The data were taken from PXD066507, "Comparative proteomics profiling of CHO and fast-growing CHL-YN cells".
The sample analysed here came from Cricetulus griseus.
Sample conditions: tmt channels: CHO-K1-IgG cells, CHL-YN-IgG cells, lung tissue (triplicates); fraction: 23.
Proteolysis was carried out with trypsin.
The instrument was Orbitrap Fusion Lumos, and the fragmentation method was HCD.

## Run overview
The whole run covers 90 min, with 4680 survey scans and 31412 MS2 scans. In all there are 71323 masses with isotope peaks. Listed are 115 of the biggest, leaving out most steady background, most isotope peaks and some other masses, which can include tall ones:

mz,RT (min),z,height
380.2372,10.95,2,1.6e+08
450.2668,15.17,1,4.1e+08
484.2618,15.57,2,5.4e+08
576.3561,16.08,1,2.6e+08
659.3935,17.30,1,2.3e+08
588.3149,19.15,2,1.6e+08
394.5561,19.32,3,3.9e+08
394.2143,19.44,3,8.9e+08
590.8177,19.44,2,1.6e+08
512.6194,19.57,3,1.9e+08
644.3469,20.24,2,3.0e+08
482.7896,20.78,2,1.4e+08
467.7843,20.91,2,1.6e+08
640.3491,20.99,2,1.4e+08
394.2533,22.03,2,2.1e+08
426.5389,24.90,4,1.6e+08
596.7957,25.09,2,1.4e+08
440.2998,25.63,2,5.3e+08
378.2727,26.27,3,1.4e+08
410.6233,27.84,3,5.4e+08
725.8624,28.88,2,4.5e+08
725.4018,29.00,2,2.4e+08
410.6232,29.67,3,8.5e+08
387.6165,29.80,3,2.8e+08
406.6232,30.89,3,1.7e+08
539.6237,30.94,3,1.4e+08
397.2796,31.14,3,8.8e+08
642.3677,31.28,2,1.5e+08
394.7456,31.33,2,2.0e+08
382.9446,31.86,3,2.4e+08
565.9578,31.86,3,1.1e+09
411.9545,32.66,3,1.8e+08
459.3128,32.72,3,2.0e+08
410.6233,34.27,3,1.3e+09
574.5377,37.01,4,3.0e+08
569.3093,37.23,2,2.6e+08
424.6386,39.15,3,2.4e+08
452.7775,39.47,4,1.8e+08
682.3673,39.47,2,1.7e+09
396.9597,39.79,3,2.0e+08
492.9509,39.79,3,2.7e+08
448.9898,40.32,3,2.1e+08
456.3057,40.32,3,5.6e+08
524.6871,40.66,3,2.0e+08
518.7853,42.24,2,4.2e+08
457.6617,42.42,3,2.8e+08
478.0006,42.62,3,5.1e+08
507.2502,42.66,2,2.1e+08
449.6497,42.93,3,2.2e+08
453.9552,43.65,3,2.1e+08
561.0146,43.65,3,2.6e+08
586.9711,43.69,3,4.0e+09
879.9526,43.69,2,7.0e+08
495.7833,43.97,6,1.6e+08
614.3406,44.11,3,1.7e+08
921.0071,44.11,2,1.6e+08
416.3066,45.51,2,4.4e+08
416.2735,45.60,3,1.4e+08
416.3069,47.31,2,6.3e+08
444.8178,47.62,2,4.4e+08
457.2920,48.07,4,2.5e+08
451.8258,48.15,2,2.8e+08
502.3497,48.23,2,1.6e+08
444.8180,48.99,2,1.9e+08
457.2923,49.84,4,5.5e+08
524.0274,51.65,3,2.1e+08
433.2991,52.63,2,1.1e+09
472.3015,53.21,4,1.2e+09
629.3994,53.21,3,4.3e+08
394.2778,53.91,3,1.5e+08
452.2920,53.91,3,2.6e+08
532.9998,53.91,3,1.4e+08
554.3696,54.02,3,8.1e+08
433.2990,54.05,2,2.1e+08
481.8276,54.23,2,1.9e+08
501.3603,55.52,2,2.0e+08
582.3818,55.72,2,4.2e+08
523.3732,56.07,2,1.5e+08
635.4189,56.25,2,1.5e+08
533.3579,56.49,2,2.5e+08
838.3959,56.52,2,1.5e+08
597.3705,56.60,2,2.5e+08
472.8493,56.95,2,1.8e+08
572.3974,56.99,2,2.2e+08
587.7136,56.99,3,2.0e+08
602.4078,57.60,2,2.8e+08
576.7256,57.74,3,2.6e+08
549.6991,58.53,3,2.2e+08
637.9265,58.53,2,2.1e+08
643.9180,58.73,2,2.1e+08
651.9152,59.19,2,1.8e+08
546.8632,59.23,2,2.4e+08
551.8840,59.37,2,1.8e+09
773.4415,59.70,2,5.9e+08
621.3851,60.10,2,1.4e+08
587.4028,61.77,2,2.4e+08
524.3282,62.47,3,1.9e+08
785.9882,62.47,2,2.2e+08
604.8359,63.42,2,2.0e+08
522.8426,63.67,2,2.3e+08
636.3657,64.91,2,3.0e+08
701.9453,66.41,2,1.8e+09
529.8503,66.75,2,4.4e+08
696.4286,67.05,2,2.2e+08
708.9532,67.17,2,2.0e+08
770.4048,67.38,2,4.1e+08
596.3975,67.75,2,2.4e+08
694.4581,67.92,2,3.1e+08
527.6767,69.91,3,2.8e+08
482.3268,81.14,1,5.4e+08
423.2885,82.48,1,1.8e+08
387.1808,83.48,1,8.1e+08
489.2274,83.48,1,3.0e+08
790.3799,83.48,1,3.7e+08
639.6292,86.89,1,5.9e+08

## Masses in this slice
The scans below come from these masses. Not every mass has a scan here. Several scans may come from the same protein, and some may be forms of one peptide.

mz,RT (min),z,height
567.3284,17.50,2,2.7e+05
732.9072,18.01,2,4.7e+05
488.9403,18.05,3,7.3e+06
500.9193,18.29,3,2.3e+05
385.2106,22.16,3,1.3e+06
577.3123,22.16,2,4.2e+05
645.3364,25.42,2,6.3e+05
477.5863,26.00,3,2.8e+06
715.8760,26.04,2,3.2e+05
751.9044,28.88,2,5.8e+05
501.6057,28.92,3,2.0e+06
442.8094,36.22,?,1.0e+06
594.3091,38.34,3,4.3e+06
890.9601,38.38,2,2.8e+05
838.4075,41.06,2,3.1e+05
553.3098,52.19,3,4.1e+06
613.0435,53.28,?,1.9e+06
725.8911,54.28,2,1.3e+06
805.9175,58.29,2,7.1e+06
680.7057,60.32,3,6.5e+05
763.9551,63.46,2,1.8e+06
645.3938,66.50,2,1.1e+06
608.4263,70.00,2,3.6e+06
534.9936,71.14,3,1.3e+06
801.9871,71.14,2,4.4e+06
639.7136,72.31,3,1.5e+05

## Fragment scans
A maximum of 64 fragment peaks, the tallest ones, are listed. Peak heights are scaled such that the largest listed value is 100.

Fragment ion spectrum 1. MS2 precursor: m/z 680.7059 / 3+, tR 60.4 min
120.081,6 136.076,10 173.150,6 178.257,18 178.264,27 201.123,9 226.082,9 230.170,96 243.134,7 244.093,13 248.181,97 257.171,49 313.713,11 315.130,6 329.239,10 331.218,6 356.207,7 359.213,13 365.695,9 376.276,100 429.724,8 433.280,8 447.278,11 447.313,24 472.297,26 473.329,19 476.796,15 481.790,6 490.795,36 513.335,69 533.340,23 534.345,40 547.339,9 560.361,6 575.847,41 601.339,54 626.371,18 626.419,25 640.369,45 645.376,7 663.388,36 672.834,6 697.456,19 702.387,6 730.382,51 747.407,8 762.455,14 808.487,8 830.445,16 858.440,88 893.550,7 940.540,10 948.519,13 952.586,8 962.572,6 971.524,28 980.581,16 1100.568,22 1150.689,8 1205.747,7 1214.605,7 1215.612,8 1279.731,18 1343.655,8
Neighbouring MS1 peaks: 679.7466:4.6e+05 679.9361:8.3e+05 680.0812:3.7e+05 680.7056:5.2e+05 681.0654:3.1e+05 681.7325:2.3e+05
Fragment assignments:
ion	m/z
y1	376.276
cleaved tag	230.170
b5	858.440
y2	513.335
b3	601.339
b4	730.382
y2++	257.171
b6	971.524
b2	472.297
y3	626.419
b7	1100.568
y4	697.456
a5	830.445
int(EN)	244.093
b1	359.213
y3++	313.713
y6	940.540
int(EN-H2O)	226.082
b8 iso1	1215.612
b9	1343.655
y5-H2O	808.487
int(LE)	243.134
b8	1214.605
a1	331.218
a4	702.387
int(NEA)	315.130
Peptide call: [TMT6plex]-ELEEQLENEALHK[TMT6plex] (very strong)

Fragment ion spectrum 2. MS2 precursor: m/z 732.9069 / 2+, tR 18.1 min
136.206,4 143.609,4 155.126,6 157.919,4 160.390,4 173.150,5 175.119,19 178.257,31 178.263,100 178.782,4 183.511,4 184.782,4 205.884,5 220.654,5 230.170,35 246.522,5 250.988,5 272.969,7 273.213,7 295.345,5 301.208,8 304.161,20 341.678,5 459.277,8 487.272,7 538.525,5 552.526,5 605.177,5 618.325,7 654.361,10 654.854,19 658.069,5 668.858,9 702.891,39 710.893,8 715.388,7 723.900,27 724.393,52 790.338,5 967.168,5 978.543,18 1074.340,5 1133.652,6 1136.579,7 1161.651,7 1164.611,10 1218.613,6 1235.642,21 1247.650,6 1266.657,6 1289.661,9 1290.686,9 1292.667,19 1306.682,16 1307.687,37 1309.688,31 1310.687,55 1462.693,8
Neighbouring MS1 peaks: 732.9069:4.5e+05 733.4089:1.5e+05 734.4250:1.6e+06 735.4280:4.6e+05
Fragment assignments:
ion	m/z
parent-NH3++	724.393
cleaved tag	230.170
parent-H2O++	723.900
y2	304.161
y1	175.119
y6	978.543
y8	1164.611
b8	1290.686
b1	301.208
a3	459.277
b3	487.272
b7	1161.651
a1	273.213
a7	1133.652
Peptide call: [TMT6plex]-AGESTK[TMT6plex]EER (strong)

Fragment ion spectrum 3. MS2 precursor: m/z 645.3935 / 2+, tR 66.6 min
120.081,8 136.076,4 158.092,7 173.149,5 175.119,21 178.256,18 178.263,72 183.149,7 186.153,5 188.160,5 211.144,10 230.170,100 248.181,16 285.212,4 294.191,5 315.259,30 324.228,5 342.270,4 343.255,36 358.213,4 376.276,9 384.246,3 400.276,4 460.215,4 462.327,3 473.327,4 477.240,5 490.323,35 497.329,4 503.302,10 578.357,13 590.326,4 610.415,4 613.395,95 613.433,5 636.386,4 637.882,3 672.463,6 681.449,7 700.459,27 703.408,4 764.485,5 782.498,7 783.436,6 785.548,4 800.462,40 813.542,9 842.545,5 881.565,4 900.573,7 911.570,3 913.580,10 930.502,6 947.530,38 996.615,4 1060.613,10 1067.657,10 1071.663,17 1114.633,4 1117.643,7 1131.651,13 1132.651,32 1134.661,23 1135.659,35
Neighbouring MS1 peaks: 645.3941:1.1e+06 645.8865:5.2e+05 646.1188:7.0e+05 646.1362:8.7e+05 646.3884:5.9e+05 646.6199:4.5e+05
Fragment assignments:
ion	m/z
cleaved tag	230.170
y7	800.462
y8	947.530
b1	343.255
b2	490.323
a1	315.259
b4	700.459
y1	175.119
b5	813.542
immonium F	120.081
b6	900.573
y1-NH3	158.092
y7-NH3	783.436
a4	672.463
y8-NH3	930.502
int(PLI)	324.228
y4	477.240
y5	590.326
y4-NH3	460.215
y6	703.408
int(FPL)	358.213
parent-H2O++	636.386
a5	785.548
a2	462.327
Peptide call: [TMT6plex]-IFPLISQSR (very strong)

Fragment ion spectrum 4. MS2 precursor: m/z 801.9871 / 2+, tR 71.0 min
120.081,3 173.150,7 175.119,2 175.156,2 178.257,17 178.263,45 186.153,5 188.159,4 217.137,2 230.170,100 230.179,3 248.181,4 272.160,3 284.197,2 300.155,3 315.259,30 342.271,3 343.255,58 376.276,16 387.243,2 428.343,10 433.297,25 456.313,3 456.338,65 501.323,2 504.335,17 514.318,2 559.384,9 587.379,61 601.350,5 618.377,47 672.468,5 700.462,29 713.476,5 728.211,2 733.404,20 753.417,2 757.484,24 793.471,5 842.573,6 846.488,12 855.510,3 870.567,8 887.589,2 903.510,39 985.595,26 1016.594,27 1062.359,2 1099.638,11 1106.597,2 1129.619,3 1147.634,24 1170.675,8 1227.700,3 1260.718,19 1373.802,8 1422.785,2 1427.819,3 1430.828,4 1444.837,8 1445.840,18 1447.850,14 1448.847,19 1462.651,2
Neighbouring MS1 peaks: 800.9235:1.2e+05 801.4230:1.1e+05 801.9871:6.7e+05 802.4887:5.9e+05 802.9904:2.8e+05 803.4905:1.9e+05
Fragment assignments:
ion	m/z
cleaved tag	230.170
b2	456.338
b3	587.379
b1	343.255
y4	618.377
y7	903.510
a1	315.259
b4	700.462
y8	1016.594
b7	985.595
y2	433.297
b5	757.484
y9	1147.634
y5	733.404
y10	1260.718
y3	504.335
y1	376.276
y6	846.488
b8	1099.638
a2	428.343
a3	559.384
b9	1170.675
b6	870.567
a6	842.573
a4	672.468
y4-NH3	601.350
parent-NH3++	793.471
b10	1227.700
y9-H2O	1129.619
int(LGL)	284.197
Peptide call: [TMT6plex]-LLMLGLDNAGK[TMT6plex] (very strong)

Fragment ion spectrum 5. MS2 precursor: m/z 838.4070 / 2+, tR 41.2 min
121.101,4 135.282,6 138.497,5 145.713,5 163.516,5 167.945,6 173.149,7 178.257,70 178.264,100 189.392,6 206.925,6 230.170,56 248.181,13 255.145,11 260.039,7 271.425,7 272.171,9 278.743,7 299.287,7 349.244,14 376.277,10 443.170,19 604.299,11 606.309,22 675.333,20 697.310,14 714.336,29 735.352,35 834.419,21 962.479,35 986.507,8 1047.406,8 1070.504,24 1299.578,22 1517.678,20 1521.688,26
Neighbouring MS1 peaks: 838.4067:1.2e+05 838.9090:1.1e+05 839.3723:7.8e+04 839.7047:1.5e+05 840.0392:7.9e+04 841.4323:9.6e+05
Fragment assignments:
ion	m/z
cleaved tag	230.170
b5	735.352
b7	962.479
y6	714.336
y9	1070.504
y12	1299.578
b4	606.309
b6	834.419
int(QPGC[Carbamidomethyl])	443.170
y6-NH3	697.310
a1	349.244
y2-NH3	255.145
y2	272.171
Peptide call: [TMT6plex]-FGGDEVQPGC[Carbamidomethyl]QPR (very strong)

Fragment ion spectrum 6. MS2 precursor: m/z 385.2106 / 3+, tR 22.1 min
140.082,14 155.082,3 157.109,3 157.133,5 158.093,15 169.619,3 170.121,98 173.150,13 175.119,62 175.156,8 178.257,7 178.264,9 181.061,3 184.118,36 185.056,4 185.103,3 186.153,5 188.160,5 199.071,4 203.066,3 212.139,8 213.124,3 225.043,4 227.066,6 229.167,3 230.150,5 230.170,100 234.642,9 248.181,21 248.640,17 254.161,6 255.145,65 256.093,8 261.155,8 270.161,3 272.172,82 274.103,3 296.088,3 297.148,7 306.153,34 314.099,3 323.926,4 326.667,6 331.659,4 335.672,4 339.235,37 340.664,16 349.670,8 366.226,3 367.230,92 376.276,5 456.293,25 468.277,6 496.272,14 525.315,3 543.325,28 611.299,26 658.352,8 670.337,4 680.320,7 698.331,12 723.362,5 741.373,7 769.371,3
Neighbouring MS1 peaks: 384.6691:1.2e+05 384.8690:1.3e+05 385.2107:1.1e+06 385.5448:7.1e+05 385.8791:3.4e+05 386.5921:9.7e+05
Fragment assignments:
ion	m/z
cleaved tag	230.170
b1	367.230
y2	272.172
y2-NH3	255.145
y1	175.119
a1	339.235
b1++	184.118
b3++	306.153
y5	543.325
b3	611.299
y4	456.293
b2++	248.640
b4-H2O++	340.664
y1-NH3	158.093
b2	496.272
b4	698.331
y6	658.352
b4++	349.670
int(DSA-H2O)	256.093
b4-H2O	680.320
a5	741.373
b3-H2O++	297.148
a2	468.277
y2-H2O	254.161
int(DS-H2O)	185.056
a4	670.337
y1-H2O	157.109
y5-H2O	525.315
b5	769.371
int(DS)	203.066
int(DSA)	274.103
Peptide call: [TMT6plex]-HEDSAIPR (very strong)

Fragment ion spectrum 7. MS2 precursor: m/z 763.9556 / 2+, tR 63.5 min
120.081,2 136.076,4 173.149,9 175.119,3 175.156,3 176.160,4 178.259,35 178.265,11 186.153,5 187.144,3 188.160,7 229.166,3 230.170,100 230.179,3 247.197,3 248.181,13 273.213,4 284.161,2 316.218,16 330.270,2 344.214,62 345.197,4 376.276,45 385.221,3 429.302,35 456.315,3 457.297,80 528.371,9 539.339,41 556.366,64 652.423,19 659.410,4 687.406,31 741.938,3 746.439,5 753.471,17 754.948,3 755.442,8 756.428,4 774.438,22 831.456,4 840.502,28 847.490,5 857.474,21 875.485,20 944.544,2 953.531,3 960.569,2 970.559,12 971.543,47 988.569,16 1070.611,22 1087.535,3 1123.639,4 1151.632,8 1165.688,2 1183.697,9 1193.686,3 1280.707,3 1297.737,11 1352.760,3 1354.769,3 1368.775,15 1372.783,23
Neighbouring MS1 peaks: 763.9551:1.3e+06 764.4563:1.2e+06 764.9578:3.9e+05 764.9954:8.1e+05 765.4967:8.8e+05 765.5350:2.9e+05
Fragment assignments:
ion	m/z
cleaved tag	230.170
b2	457.297
b3	556.366
b1	344.214
y6	971.543
y1	376.276
y2	539.339
a2	429.302
b4	687.406
y5	840.502
y7	1070.611
b5	774.438
b6-H2O	857.474
b6	875.485
y3	652.423
y4	753.471
b7	988.569
a1	316.218
b7-H2O	970.559
y8	1183.697
a3	528.371
b8	1151.632
parent-NH3++	755.442
a6	847.490
a5	746.439
a4	659.410
immonium Y	136.076
b5-H2O	756.428
a8	1123.639
parent-H2O++	754.948
y6-H2O	953.531
a7	960.569
y8-H2O	1165.688
Peptide call: [TMT6plex]-NLVMSTLYK[TMT6plex] (very strong)

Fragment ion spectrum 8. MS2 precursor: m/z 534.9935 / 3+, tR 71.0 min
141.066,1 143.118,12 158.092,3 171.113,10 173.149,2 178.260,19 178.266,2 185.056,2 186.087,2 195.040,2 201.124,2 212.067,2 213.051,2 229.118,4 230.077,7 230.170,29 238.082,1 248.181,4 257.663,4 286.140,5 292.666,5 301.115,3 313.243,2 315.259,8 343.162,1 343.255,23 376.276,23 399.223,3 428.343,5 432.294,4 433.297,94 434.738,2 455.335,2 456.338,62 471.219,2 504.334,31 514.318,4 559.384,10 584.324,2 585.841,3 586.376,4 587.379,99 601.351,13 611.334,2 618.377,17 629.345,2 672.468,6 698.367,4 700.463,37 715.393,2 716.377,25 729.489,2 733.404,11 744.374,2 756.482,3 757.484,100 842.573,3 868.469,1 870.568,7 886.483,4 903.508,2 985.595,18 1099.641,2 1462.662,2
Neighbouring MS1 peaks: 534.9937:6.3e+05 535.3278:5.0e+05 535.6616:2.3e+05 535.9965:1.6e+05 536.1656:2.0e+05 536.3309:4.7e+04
The same neutral mass as scan 4, at another charge and at about the same time. The peaks in common include scan 4's b7, b8, y1, y2, y3, y4, y5 and y7.
Fragment assignments:
ion	m/z
b5	757.484
b3	587.379
y2	433.297
b2	456.338
b4	700.463
y3	504.334
cleaved tag	230.170
y5-NH3	716.377
b1	343.255
y1	376.276
b7	985.595
y4	618.377
y4-NH3	601.351
int(LG-CO)	143.118
y5	733.404
int(LG)	171.113
a3	559.384
a1	315.259
int(DN)	230.077
b6	870.568
a4	672.468
int(GLD)	286.140
a2	428.343
int(LD)	229.118
y7-NH3	886.483
int(DNA)	301.115
int(NA-CO)	158.092
a6	842.573
int(LGLD)	399.223
int(NA)	186.087
b8	1099.641
a5	729.489
y7	903.508
y5-H2O	715.393
int(LD-CO)	201.124
int(LDN)	343.162
Peptide call: [TMT6plex]-LLMLGLDNAGK[TMT6plex] (very strong)

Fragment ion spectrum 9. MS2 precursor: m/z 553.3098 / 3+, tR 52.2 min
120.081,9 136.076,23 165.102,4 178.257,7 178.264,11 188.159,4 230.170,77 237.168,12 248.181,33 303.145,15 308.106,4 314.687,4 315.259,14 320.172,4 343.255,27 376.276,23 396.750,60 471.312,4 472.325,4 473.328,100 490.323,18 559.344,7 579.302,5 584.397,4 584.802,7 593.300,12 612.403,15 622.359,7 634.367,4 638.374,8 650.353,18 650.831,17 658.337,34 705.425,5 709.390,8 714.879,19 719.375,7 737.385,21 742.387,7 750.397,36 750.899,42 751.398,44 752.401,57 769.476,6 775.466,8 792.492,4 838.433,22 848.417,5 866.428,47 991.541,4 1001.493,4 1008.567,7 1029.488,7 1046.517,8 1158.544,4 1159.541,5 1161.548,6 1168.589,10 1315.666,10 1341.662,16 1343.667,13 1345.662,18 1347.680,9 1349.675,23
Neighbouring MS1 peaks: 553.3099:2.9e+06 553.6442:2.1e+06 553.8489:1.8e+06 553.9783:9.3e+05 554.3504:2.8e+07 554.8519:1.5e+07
Fragment assignments:
ion	m/z
y2	473.328
cleaved tag	230.170
y8++	658.337
b1	343.255
y1	376.276
immonium Y	136.076
b2	490.323
y3-NH3	612.403
a1	315.259
y2++	237.168
b7++	593.300
y8	1315.666
y7	1168.589
immonium F	120.081
y7++	584.802
b6	1029.488
a6	1001.493
Peptide call: [TMT6plex]-LFYTC[Carbamidomethyl]DRPK[TMT6plex] (strong)

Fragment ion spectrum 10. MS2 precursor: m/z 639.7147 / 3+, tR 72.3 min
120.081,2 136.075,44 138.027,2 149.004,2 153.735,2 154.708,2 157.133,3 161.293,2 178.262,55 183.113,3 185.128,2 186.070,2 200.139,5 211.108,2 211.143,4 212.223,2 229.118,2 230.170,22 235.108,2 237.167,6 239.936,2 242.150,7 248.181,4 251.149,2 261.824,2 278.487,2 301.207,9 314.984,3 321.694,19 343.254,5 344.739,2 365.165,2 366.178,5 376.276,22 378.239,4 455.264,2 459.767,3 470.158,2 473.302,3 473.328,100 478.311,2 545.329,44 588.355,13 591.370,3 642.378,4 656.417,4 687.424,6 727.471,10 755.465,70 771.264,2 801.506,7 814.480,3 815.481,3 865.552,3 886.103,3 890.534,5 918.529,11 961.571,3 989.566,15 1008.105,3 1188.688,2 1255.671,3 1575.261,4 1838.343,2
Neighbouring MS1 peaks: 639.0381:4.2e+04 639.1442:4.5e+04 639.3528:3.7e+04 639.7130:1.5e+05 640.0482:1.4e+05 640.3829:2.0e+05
Fragment assignments:
ion	m/z
y2	473.328
b5	755.465
b3	545.329
immonium Y	136.075
cleaved tag	230.170
y1	376.276
b7	989.566
y3	588.355
b6	918.529
a5	727.471
b1	301.207
int(LQ)	242.150
y2++	237.167
y4	687.424
a6	890.534
b4	642.378
int(PL)	211.143
a7	961.571
y5	815.481
int(AL-CO)	157.133
int(AL)	185.128
int(PFPL)	455.264
int(YA)	235.108
immonium F	120.081
Peptide call: [TMT6plex]-APFPLYALQVDPK[TMT6plex] (very strong)

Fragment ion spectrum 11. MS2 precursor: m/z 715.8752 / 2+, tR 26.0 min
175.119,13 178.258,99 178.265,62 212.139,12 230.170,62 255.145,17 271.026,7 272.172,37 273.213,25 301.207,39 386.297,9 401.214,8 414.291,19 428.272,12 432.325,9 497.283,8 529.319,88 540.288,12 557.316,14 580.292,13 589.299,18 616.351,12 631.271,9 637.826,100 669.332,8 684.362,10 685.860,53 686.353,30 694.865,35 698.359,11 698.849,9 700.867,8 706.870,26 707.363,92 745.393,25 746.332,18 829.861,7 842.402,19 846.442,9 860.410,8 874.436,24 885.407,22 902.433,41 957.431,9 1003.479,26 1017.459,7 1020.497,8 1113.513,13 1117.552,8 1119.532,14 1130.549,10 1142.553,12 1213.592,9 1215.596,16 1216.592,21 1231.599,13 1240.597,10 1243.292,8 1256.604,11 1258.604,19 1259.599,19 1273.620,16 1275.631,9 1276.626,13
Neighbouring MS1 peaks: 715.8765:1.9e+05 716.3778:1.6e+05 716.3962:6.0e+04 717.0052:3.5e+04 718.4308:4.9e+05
Fragment assignments:
ion	m/z
parent-NH3++	707.363
b3	529.319
cleaved tag	230.170
y7	902.433
b1	301.207
y2	272.172
y5	686.353
parent-H2O++	706.870
b7	1003.479
a1	273.213
b5	745.393
b6	874.436
y7-NH3	885.407
b2	414.291
y2-NH3	255.145
y4	557.316
b8++	580.292
y1	175.119
y9-NH3	1113.513
b8-NH3	1142.553
y4-NH3	540.288
b4	616.351
y3	428.272
y9	1130.549
a2	386.297
a6	846.442
y5-NH3	669.332
y8	1017.459
Peptide call: [TMT6plex]-ALDSEEERPR (very strong)

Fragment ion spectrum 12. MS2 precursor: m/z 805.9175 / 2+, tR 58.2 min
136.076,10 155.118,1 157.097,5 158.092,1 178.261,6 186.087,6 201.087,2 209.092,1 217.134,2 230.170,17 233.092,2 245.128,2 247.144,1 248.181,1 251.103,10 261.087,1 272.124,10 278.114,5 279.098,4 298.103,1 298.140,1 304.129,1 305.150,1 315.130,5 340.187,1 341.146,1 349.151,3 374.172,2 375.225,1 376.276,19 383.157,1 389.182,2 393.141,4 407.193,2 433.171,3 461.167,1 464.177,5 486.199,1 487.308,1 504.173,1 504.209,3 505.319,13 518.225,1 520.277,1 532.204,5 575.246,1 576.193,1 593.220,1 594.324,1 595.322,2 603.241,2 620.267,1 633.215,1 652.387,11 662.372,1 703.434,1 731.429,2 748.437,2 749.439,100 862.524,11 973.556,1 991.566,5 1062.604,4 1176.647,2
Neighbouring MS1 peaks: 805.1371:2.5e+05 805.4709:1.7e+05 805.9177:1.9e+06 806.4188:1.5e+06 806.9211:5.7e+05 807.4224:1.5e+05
Fragment assignments:
ion	m/z
y4	749.439
y1	376.276
cleaved tag	230.170
y2	505.319
y5	862.524
y3	652.387
int(DY-CO)	251.103
b3	272.124
immonium Y	136.076
int(NA)	186.087
y6	991.566
b5-NH3	532.204
b2	157.097
int(YN)	278.114
int(DYNA)	464.177
int(NAE)	315.130
int(DY)	279.098
int(DYN)	393.141
y7	1062.604
int(YNA)	349.151
int(PF-CO)	217.134
int(PF)	245.128
int(AE)	201.087
y4-H2O	731.429
y8	1176.647
int(PFE)	374.172
b6-NH3	603.241
y2-H2O	487.308
int(EIP)	340.187
y6-H2O	973.556
int(NA-CO)	158.092
b6	620.267
Peptide call: GVDYNAEIPFEK[TMT6plex] (very strong)

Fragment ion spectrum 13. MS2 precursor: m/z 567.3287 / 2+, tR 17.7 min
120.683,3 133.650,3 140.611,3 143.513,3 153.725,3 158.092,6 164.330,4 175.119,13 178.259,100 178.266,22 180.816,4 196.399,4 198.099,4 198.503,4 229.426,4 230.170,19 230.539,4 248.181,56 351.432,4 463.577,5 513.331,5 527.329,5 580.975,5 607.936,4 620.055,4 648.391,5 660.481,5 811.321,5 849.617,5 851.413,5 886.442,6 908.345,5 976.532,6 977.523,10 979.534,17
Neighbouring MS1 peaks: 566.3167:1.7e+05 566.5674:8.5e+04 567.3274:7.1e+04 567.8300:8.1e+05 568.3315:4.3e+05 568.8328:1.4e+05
Fragment assignments: no ion series assigned
Peptide call: unknown

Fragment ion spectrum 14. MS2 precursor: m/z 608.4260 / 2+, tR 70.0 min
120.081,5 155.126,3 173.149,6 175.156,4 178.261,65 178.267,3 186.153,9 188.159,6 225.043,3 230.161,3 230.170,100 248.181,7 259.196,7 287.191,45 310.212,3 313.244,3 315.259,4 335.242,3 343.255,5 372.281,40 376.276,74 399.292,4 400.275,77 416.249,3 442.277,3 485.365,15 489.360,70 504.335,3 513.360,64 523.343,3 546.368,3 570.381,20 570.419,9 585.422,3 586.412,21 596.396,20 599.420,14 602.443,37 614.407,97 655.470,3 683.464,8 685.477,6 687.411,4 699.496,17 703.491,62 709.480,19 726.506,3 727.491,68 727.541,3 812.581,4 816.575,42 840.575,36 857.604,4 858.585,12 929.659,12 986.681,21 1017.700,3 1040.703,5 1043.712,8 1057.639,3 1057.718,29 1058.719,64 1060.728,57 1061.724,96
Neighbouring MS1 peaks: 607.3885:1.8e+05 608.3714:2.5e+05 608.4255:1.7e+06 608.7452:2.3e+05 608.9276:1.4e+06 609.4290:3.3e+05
Fragment assignments:
ion	m/z
cleaved tag	230.170
b4	614.407
b2	400.275
y1	376.276
y2	489.360
b5	727.491
b3	513.360
y4	703.491
b1	287.191
y5	816.575
a2	372.281
y3	602.443
b6	840.575
a4	586.412
b4-H2O	596.396
b5-H2O	709.480
a5	699.496
a3	485.365
parent-H2O++	599.420
y6	929.659
a1	259.196
y4-H2O	685.477
a6	812.581
y3-NH3	585.422
Peptide call: [TMT6plex]-GLLTILK[TMT6plex] (weak); else [TMT6plex]-GLLTLLK[TMT6plex] (very weak)

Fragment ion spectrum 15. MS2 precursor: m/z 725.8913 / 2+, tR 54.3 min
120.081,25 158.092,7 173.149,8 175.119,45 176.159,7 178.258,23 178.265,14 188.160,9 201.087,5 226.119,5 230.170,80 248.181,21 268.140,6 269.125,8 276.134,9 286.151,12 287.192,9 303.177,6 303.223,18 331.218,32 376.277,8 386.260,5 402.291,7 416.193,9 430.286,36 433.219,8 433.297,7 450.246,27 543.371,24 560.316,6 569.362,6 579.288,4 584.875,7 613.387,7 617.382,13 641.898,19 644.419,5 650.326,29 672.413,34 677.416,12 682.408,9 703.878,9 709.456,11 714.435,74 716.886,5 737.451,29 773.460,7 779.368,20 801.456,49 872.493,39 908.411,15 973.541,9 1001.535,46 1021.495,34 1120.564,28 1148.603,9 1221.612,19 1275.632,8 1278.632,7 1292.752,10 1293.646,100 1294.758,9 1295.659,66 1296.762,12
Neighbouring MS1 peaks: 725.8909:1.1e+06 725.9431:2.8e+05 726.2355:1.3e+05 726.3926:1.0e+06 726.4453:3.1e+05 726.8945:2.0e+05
Fragment assignments:
ion	m/z
cleaved tag	230.170
b5	801.456
b7	1001.535
y1	175.119
b6	872.493
b2	430.286
y8	1021.495
b4	672.413
b1	331.218
y5	650.326
y9	1120.564
y3	450.246
immonium F	120.081
b3	543.371
y6	779.368
a1	303.223
y7	908.411
y2-NH3	286.151
int(FQ)	276.134
a7	973.541
b8	1148.603
y3-NH3	433.219
a5	773.460
a2	402.291
y1-NH3	158.092
y2	303.177
parent-H2O++	716.886
int(EA)	201.087
a4	644.419
y4	579.288
Peptide call: [TMT6plex]-TVLEEAEFQR (very strong)

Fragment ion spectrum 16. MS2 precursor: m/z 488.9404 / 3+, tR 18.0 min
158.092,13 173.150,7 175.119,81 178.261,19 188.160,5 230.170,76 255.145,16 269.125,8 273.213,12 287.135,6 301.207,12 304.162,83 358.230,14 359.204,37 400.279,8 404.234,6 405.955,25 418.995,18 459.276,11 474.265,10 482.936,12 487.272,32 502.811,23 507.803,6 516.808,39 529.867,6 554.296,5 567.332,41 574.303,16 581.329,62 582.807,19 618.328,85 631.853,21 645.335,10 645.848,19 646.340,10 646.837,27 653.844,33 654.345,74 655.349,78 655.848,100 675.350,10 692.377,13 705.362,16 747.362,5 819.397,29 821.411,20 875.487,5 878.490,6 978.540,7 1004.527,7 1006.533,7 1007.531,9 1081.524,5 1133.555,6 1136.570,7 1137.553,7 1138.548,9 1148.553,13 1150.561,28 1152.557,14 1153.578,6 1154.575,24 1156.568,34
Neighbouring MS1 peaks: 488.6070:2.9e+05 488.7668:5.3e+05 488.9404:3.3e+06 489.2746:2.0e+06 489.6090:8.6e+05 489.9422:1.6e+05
The same neutral mass as scan 2, in a different charge state and at about the same time. Shared peaks include scan 2's b1, b3, y1, y2 and y6.
Fragment assignments:
ion	m/z
y2	304.162
y1	175.119
cleaved tag	230.170
b7++	581.329
b6++	516.808
b3	487.272
b8++	645.848
y8++	582.807
b4	574.303
b2	358.230
y1-NH3	158.092
b1	301.207
parent-H2O+++	482.936
a1	273.213
a3	459.276
b5	675.350
y6	978.540
y2-NH3	287.135
b6-H2O++	507.803
y7++	554.296
Peptide call: [TMT6plex]-AGESTK[TMT6plex]EER (very strong)

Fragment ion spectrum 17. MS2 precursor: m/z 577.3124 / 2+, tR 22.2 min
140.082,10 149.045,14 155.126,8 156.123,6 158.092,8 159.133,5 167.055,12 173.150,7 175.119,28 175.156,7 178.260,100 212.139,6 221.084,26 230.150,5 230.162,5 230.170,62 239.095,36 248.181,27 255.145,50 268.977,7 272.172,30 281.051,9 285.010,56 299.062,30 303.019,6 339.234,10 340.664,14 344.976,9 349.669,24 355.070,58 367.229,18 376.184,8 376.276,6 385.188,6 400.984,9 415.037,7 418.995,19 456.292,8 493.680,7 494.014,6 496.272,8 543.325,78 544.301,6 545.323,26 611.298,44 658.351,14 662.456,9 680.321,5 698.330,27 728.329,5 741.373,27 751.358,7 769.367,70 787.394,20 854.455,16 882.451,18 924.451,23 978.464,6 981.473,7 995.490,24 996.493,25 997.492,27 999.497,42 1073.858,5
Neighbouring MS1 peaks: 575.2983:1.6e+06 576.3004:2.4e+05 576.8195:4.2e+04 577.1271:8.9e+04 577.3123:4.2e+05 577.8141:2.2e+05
Same neutral mass as scan 6, at another charge and at about the same time. Recurring here: that scan's b4, b4++, b5, y1, y2, y4, y5 and y6.
Fragment assignments:
ion	m/z
y5	543.325
b5	769.367
cleaved tag	230.170
y2-NH3	255.145
b3	611.298
y2	272.172
y1	175.119
b4	698.330
a5	741.373
b4++	349.669
y7	787.394
b6	882.451
b1	367.229
a6	854.455
y6	658.351
b4-H2O++	340.664
a1	339.234
y4	456.292
b2	496.272
y1-NH3	158.092
b5-H2O++	376.184
b5-H2O	751.358
b5++	385.188
b4-H2O	680.321
Peptide call: [TMT6plex]-HEDSAIPR (very strong)

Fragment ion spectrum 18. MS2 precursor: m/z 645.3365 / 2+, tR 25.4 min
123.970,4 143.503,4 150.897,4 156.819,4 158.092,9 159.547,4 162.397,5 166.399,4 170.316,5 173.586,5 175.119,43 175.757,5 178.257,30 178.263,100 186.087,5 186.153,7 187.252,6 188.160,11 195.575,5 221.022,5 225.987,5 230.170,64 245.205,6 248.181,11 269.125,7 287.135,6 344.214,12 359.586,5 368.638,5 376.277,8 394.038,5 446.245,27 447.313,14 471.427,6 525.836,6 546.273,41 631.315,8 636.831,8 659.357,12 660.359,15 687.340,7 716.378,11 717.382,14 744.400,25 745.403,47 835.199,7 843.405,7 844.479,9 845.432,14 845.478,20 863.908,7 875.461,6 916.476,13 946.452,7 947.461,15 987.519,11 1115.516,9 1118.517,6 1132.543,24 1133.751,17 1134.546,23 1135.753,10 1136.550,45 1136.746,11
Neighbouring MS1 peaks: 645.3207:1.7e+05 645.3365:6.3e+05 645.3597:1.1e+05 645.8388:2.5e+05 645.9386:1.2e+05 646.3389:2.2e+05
Fragment assignments:
ion	m/z
cleaved tag	230.170
y1	175.119
b3	546.273
y7	744.400
b4	659.357
b1	344.214
b5	716.378
y1-NH3	158.092
y6	631.315
y9	946.452
y2-NH3	287.135
Peptide call: [TMT6plex]-NSDIGQAAER (very strong)

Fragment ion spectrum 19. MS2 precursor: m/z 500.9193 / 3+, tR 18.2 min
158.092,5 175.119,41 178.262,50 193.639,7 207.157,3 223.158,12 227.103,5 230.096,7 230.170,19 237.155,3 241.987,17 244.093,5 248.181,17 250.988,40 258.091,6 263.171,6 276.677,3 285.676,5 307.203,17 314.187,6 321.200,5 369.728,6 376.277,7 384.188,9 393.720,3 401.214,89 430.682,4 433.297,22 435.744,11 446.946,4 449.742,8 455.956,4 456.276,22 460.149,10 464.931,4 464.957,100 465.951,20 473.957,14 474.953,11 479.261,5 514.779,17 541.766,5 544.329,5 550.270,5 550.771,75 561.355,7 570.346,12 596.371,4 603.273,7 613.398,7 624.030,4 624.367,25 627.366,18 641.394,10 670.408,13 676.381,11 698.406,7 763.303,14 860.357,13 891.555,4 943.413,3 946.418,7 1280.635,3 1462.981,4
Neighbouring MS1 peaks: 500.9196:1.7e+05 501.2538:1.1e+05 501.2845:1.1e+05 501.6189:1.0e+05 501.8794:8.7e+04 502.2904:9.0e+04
Fragment assignments:
ion	m/z
y3	401.214
b8++	550.771
y1	175.119
b4-NH3	624.367
b2-NH3	456.276
cleaved tag	230.170
y6	763.303
y7	860.357
b4	641.394
int(PC[Carbamidomethyl]SD)	460.149
y3-NH3	384.188
b6++	449.742
a4	613.398
int(PC[Carbamidomethyl]-CO)	230.096
y5	603.273
b1++	193.639
int(PC[Carbamidomethyl])	258.091
b5++	369.728
b8-H2O++	541.766
b4++	321.200
int(PE)	227.103
y1-NH3	158.092
y7++	430.682
b2++	237.155
b3-H2O++	276.677
Peptide call: [TMT6plex]-RSPAPC[Carbamidomethyl]SDPER (very strong)

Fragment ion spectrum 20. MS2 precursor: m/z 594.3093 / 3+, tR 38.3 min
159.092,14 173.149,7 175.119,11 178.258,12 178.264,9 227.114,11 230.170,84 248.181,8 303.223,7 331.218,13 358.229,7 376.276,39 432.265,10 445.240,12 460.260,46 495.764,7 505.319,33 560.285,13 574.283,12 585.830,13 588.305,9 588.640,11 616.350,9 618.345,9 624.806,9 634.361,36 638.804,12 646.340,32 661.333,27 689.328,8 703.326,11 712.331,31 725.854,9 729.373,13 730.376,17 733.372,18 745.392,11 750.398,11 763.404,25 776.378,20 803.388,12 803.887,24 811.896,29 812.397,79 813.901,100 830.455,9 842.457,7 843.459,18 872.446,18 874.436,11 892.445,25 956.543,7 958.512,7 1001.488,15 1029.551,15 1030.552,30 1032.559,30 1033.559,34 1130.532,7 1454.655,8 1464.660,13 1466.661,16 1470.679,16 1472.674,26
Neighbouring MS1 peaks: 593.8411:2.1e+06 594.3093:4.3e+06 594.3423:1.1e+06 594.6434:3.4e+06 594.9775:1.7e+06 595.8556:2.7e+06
Fragment assignments:
ion	m/z
cleaved tag	230.170
b2	460.260
y1	376.276
y3	634.361
y2	505.319
b3	646.340
y8++	661.333
y4	763.404
y5	892.445
b4	733.372
b5-NH3	872.446
b6-NH3	1001.488
immonium W	159.092
b1	331.218
b7++	574.283
b5++	445.240
b8++	638.804
parent-H2O+++ iso1	588.640
y5-H2O	874.436
b9++	703.326
y4-H2O	745.392
a2	432.265
parent-H2O+++	588.305
y9++	725.854
a3	618.345
y3-H2O	616.350
a1	303.223
b7-NH3	1130.532
Peptide call: [TMT6plex]-TEWSREEEEK[TMT6plex] (very strong)

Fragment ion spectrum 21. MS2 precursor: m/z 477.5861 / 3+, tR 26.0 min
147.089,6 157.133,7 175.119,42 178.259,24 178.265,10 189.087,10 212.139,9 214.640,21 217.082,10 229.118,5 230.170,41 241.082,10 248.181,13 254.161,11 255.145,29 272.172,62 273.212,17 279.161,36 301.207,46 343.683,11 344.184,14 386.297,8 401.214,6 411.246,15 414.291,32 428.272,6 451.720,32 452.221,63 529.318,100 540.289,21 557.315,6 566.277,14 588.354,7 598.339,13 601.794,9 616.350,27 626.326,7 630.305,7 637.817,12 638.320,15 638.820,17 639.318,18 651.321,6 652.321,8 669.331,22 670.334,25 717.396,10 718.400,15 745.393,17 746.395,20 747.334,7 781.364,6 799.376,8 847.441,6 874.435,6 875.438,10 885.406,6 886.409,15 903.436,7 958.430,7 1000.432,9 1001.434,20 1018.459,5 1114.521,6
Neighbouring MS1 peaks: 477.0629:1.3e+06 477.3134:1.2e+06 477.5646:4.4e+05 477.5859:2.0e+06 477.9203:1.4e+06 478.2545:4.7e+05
The same neutral mass as scan 11, at another charge and at about the same time. The peaks in common include that scan's b3, b4, b5, b6, y1, y2, y3 and y4.
Fragment assignments:
ion	m/z
b3	529.318
y2	272.172
b1	301.207
y1	175.119
cleaved tag	230.170
y4++	279.161
y7++	451.720
b2	414.291
y2-NH3	255.145
b4	616.350
y5-NH3	669.331
y4-NH3	540.289
y3++	214.640
a1	273.212
b5	745.393
y3-NH3	411.246
b4-H2O	598.339
y5++	343.683
y2-H2O	254.161
int(SE-CO)	189.087
a5	717.396
int(SE)	217.082
y8-NH3	1000.432
a2	386.297
a4	588.354
b6	874.435
y7-NH3	885.406
y4	557.315
y3	428.272
int(LD)	229.118
Peptide call: [TMT6plex]-ALDSEEERPR (very strong)

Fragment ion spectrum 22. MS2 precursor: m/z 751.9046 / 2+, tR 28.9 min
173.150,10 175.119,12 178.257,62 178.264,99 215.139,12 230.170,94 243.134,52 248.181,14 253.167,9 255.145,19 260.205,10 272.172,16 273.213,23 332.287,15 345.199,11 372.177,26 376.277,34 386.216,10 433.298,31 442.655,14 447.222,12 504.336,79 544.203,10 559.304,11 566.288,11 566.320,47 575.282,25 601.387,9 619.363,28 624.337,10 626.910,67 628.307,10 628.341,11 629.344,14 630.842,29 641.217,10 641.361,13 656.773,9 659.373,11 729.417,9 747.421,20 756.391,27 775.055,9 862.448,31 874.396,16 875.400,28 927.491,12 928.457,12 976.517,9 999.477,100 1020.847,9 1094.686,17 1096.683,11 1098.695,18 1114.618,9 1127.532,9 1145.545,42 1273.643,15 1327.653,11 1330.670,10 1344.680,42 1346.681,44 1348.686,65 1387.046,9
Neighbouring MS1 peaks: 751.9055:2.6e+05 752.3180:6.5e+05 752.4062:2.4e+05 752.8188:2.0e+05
Fragment assignments:
ion	m/z
b8	999.477
cleaved tag	230.170
y3	504.336
b2	243.134
y8++	566.320
y1	376.277
y2	433.298
y6	862.448
y9++	630.842
y4	619.363
b6	756.391
b3	372.177
y5	747.421
b5	641.361
a2	215.139
b5-NH3	624.337
y5-H2O	729.417
b10	1127.532
Peptide call: LEELRDQDAGK[TMT6plex] (very strong)

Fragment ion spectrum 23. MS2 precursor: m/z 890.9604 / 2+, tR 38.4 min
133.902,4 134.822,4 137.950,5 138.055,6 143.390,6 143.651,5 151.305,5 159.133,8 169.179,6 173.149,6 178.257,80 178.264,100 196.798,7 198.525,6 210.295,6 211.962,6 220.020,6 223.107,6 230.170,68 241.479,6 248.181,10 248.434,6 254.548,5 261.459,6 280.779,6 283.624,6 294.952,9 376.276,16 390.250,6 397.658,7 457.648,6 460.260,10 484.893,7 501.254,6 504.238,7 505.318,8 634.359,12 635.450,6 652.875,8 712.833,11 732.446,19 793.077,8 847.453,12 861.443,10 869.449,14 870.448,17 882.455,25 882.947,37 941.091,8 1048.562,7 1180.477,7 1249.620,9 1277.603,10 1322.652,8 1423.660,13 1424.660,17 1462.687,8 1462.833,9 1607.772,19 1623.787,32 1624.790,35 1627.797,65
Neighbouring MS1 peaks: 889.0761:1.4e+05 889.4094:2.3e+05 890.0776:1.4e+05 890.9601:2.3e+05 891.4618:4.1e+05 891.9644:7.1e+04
Same neutral mass as scan 20, at another charge and at about the same time. Recurring here: that scan's b2, y1, y2 and y3.
Fragment assignments:
ion	m/z
cleaved tag	230.170
y1	376.276
y3	634.359
b2	460.260
y2	505.318
Peptide call: [TMT6plex]-TEWSREEEEK[TMT6plex] (strong)

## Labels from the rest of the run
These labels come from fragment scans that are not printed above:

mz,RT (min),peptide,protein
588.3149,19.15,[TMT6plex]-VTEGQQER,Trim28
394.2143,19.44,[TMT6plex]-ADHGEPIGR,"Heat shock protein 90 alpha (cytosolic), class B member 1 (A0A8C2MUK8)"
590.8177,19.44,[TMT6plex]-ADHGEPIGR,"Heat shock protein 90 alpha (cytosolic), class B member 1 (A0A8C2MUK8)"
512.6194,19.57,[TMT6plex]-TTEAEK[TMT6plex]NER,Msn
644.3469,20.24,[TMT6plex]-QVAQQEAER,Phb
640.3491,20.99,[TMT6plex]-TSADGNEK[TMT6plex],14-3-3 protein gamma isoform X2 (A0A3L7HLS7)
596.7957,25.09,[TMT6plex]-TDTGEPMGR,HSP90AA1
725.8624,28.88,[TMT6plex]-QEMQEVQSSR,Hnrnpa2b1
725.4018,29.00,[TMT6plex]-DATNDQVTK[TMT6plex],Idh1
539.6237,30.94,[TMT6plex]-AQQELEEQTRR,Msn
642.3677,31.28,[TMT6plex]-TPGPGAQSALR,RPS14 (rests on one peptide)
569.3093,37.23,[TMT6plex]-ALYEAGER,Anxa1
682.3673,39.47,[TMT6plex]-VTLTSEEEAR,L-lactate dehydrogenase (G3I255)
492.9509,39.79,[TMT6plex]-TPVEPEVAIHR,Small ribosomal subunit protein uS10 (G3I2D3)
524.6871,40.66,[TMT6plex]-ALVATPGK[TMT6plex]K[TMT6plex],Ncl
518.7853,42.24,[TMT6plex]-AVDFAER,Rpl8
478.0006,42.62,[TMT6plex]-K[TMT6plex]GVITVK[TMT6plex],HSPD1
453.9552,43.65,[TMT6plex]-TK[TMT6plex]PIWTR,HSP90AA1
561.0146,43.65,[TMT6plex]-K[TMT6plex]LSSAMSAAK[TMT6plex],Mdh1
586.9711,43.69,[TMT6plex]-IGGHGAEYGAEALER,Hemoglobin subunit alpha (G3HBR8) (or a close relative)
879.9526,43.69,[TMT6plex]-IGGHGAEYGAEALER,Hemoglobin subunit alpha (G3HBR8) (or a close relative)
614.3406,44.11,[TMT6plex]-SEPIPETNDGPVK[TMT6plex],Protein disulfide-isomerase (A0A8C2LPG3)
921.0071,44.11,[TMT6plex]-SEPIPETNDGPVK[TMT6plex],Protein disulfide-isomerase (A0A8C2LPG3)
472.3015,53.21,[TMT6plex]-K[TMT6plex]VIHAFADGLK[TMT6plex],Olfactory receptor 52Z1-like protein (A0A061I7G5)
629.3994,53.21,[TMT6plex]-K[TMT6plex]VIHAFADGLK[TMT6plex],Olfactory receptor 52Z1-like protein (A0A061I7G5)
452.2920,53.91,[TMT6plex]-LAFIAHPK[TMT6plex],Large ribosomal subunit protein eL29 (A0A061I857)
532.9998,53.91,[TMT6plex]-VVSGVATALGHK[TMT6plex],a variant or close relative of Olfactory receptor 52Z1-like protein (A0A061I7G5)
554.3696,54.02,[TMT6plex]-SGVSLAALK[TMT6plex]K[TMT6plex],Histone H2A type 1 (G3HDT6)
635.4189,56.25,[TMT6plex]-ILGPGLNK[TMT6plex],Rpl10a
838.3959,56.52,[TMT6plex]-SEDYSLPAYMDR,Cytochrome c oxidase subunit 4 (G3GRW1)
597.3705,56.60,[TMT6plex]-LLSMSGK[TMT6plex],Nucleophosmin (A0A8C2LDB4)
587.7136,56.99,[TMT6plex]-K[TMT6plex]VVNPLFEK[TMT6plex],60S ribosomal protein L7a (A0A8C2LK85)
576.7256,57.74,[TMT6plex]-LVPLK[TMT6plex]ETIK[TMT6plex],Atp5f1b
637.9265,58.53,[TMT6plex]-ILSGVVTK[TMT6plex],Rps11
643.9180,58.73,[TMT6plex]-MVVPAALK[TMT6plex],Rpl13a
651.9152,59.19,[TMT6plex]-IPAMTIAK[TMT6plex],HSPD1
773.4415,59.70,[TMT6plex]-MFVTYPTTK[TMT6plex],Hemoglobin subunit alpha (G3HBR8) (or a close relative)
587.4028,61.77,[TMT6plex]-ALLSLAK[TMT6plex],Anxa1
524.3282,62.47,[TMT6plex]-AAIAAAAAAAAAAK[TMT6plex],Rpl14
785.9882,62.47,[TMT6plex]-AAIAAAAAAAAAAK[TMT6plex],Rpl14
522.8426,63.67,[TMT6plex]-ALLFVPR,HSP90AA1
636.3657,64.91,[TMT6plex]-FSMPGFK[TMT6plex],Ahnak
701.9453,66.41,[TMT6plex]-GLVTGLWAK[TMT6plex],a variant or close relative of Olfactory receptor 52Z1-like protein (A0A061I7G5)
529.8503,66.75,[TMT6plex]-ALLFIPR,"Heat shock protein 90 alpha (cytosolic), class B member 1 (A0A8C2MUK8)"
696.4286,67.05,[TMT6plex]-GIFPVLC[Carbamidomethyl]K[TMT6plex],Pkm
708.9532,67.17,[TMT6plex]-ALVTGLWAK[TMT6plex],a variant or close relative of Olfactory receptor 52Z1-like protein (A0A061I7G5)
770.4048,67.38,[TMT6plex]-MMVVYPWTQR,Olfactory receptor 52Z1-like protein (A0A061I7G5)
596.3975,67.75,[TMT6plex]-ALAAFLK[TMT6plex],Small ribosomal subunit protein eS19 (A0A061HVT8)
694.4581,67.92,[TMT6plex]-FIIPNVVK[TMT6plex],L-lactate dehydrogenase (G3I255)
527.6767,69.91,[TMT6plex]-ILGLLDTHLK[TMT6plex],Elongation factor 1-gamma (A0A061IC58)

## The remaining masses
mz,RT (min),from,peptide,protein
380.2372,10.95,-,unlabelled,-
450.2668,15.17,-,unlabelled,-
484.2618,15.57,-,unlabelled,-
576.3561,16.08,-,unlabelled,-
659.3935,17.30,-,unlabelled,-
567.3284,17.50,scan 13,unlabelled,-
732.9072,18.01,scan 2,[TMT6plex]-AGESTK[TMT6plex]EER,Hirip3
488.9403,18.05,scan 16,[TMT6plex]-AGESTK[TMT6plex]EER,Hirip3
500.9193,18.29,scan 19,[TMT6plex]-RSPAPC[Carbamidomethyl]SDPER,Hirip3
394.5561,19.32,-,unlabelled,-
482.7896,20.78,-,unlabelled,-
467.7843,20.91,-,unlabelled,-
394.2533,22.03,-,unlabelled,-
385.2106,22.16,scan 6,[TMT6plex]-HEDSAIPR,Cdc5l
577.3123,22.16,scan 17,[TMT6plex]-HEDSAIPR,Cdc5l
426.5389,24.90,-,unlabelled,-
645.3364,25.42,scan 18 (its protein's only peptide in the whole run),[TMT6plex]-NSDIGQAAER,Med13l (rests on one peptide)
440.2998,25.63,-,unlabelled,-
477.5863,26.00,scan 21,[TMT6plex]-ALDSEEERPR,Hirip3
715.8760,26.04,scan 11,[TMT6plex]-ALDSEEERPR,Hirip3
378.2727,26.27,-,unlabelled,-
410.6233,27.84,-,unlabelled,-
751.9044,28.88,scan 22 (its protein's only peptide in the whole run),LEELRDQDAGK[TMT6plex],Surf6 (rests on one peptide)
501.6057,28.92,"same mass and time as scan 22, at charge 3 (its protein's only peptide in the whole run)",LEELRDQDAGK[TMT6plex],Surf6 (rests on one peptide)
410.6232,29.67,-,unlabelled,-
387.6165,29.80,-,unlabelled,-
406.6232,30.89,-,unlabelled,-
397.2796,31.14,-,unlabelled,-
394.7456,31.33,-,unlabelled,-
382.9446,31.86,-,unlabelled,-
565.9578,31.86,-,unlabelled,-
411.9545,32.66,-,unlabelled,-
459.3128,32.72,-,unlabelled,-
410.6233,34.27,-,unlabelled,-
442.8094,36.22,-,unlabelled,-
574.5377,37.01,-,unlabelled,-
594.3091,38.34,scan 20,[TMT6plex]-TEWSREEEEK[TMT6plex],Cdc5l
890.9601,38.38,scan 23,[TMT6plex]-TEWSREEEEK[TMT6plex],Cdc5l
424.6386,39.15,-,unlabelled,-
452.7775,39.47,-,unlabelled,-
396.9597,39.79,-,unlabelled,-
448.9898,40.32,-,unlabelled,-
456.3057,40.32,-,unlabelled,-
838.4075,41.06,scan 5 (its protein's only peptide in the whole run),[TMT6plex]-FGGDEVQPGC[Carbamidomethyl]QPR,Uncharacterized protein (A0A061IBS7) (rests on one peptide)
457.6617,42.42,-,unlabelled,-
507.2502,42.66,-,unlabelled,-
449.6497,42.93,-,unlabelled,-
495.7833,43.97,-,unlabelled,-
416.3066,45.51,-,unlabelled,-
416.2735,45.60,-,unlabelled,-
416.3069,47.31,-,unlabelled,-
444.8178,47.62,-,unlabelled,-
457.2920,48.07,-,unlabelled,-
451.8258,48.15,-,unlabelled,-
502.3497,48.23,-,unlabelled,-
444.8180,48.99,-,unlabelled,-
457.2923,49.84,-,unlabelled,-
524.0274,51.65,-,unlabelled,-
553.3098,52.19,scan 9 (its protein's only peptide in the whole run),[TMT6plex]-LFYTC[Carbamidomethyl]DRPK[TMT6plex],Zgrf1 (rests on one peptide)
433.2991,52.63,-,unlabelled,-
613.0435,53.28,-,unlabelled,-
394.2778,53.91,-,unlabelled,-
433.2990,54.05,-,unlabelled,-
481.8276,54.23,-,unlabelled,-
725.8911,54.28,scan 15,[TMT6plex]-TVLEEAEFQR,Myom2
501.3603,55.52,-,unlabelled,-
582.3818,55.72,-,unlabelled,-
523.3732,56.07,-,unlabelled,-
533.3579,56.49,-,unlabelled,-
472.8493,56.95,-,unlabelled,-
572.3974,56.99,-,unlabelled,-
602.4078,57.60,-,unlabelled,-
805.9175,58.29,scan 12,GVDYNAEIPFEK[TMT6plex],Cdc5l
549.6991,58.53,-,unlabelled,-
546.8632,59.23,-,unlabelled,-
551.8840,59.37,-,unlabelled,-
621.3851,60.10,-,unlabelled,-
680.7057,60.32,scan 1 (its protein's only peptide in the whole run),[TMT6plex]-ELEEQLENEALHK[TMT6plex],Shtn1 (rests on one peptide)
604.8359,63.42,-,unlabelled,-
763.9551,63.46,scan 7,[TMT6plex]-NLVMSTLYK[TMT6plex],Lemd3
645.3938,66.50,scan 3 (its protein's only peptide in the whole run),[TMT6plex]-IFPLISQSR,Arhgef5 (rests on one peptide)
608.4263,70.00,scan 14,[TMT6plex]-GLLTILK[TMT6plex] (I or L uncertain),Arl2
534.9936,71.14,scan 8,[TMT6plex]-LLMLGLDNAGK[TMT6plex],Arl2
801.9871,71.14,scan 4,[TMT6plex]-LLMLGLDNAGK[TMT6plex],Arl2
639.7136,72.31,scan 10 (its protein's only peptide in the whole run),[TMT6plex]-APFPLYALQVDPK[TMT6plex],Preb (rests on one peptide)
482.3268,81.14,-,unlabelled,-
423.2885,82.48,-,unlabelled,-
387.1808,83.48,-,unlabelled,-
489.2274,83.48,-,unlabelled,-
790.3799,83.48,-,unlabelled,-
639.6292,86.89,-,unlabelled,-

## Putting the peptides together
- Scans 2, 11, 16, 19 and 21: 3 peptides of HIRA-interacting protein 3 (Hirip3, G3I4I2). These scans cover residues 79-89, 366-374 and 517-526 of its 546 residues.
- Scans 4, 8 and 14: 2 peptides of ADP-ribosylation factor-like protein 2 (Arl2, A0A9J7FT18). These scans cover residues 2-8 and 19-29 of its 193 residues.
- Scans 6, 12, 17, 20 and 23: 3 peptides of Cell division cycle 5-like protein (Cdc5l, A0A9J7EZX4). These scans cover residues 61-70, 207-218 and 758-765 of its 802 residues.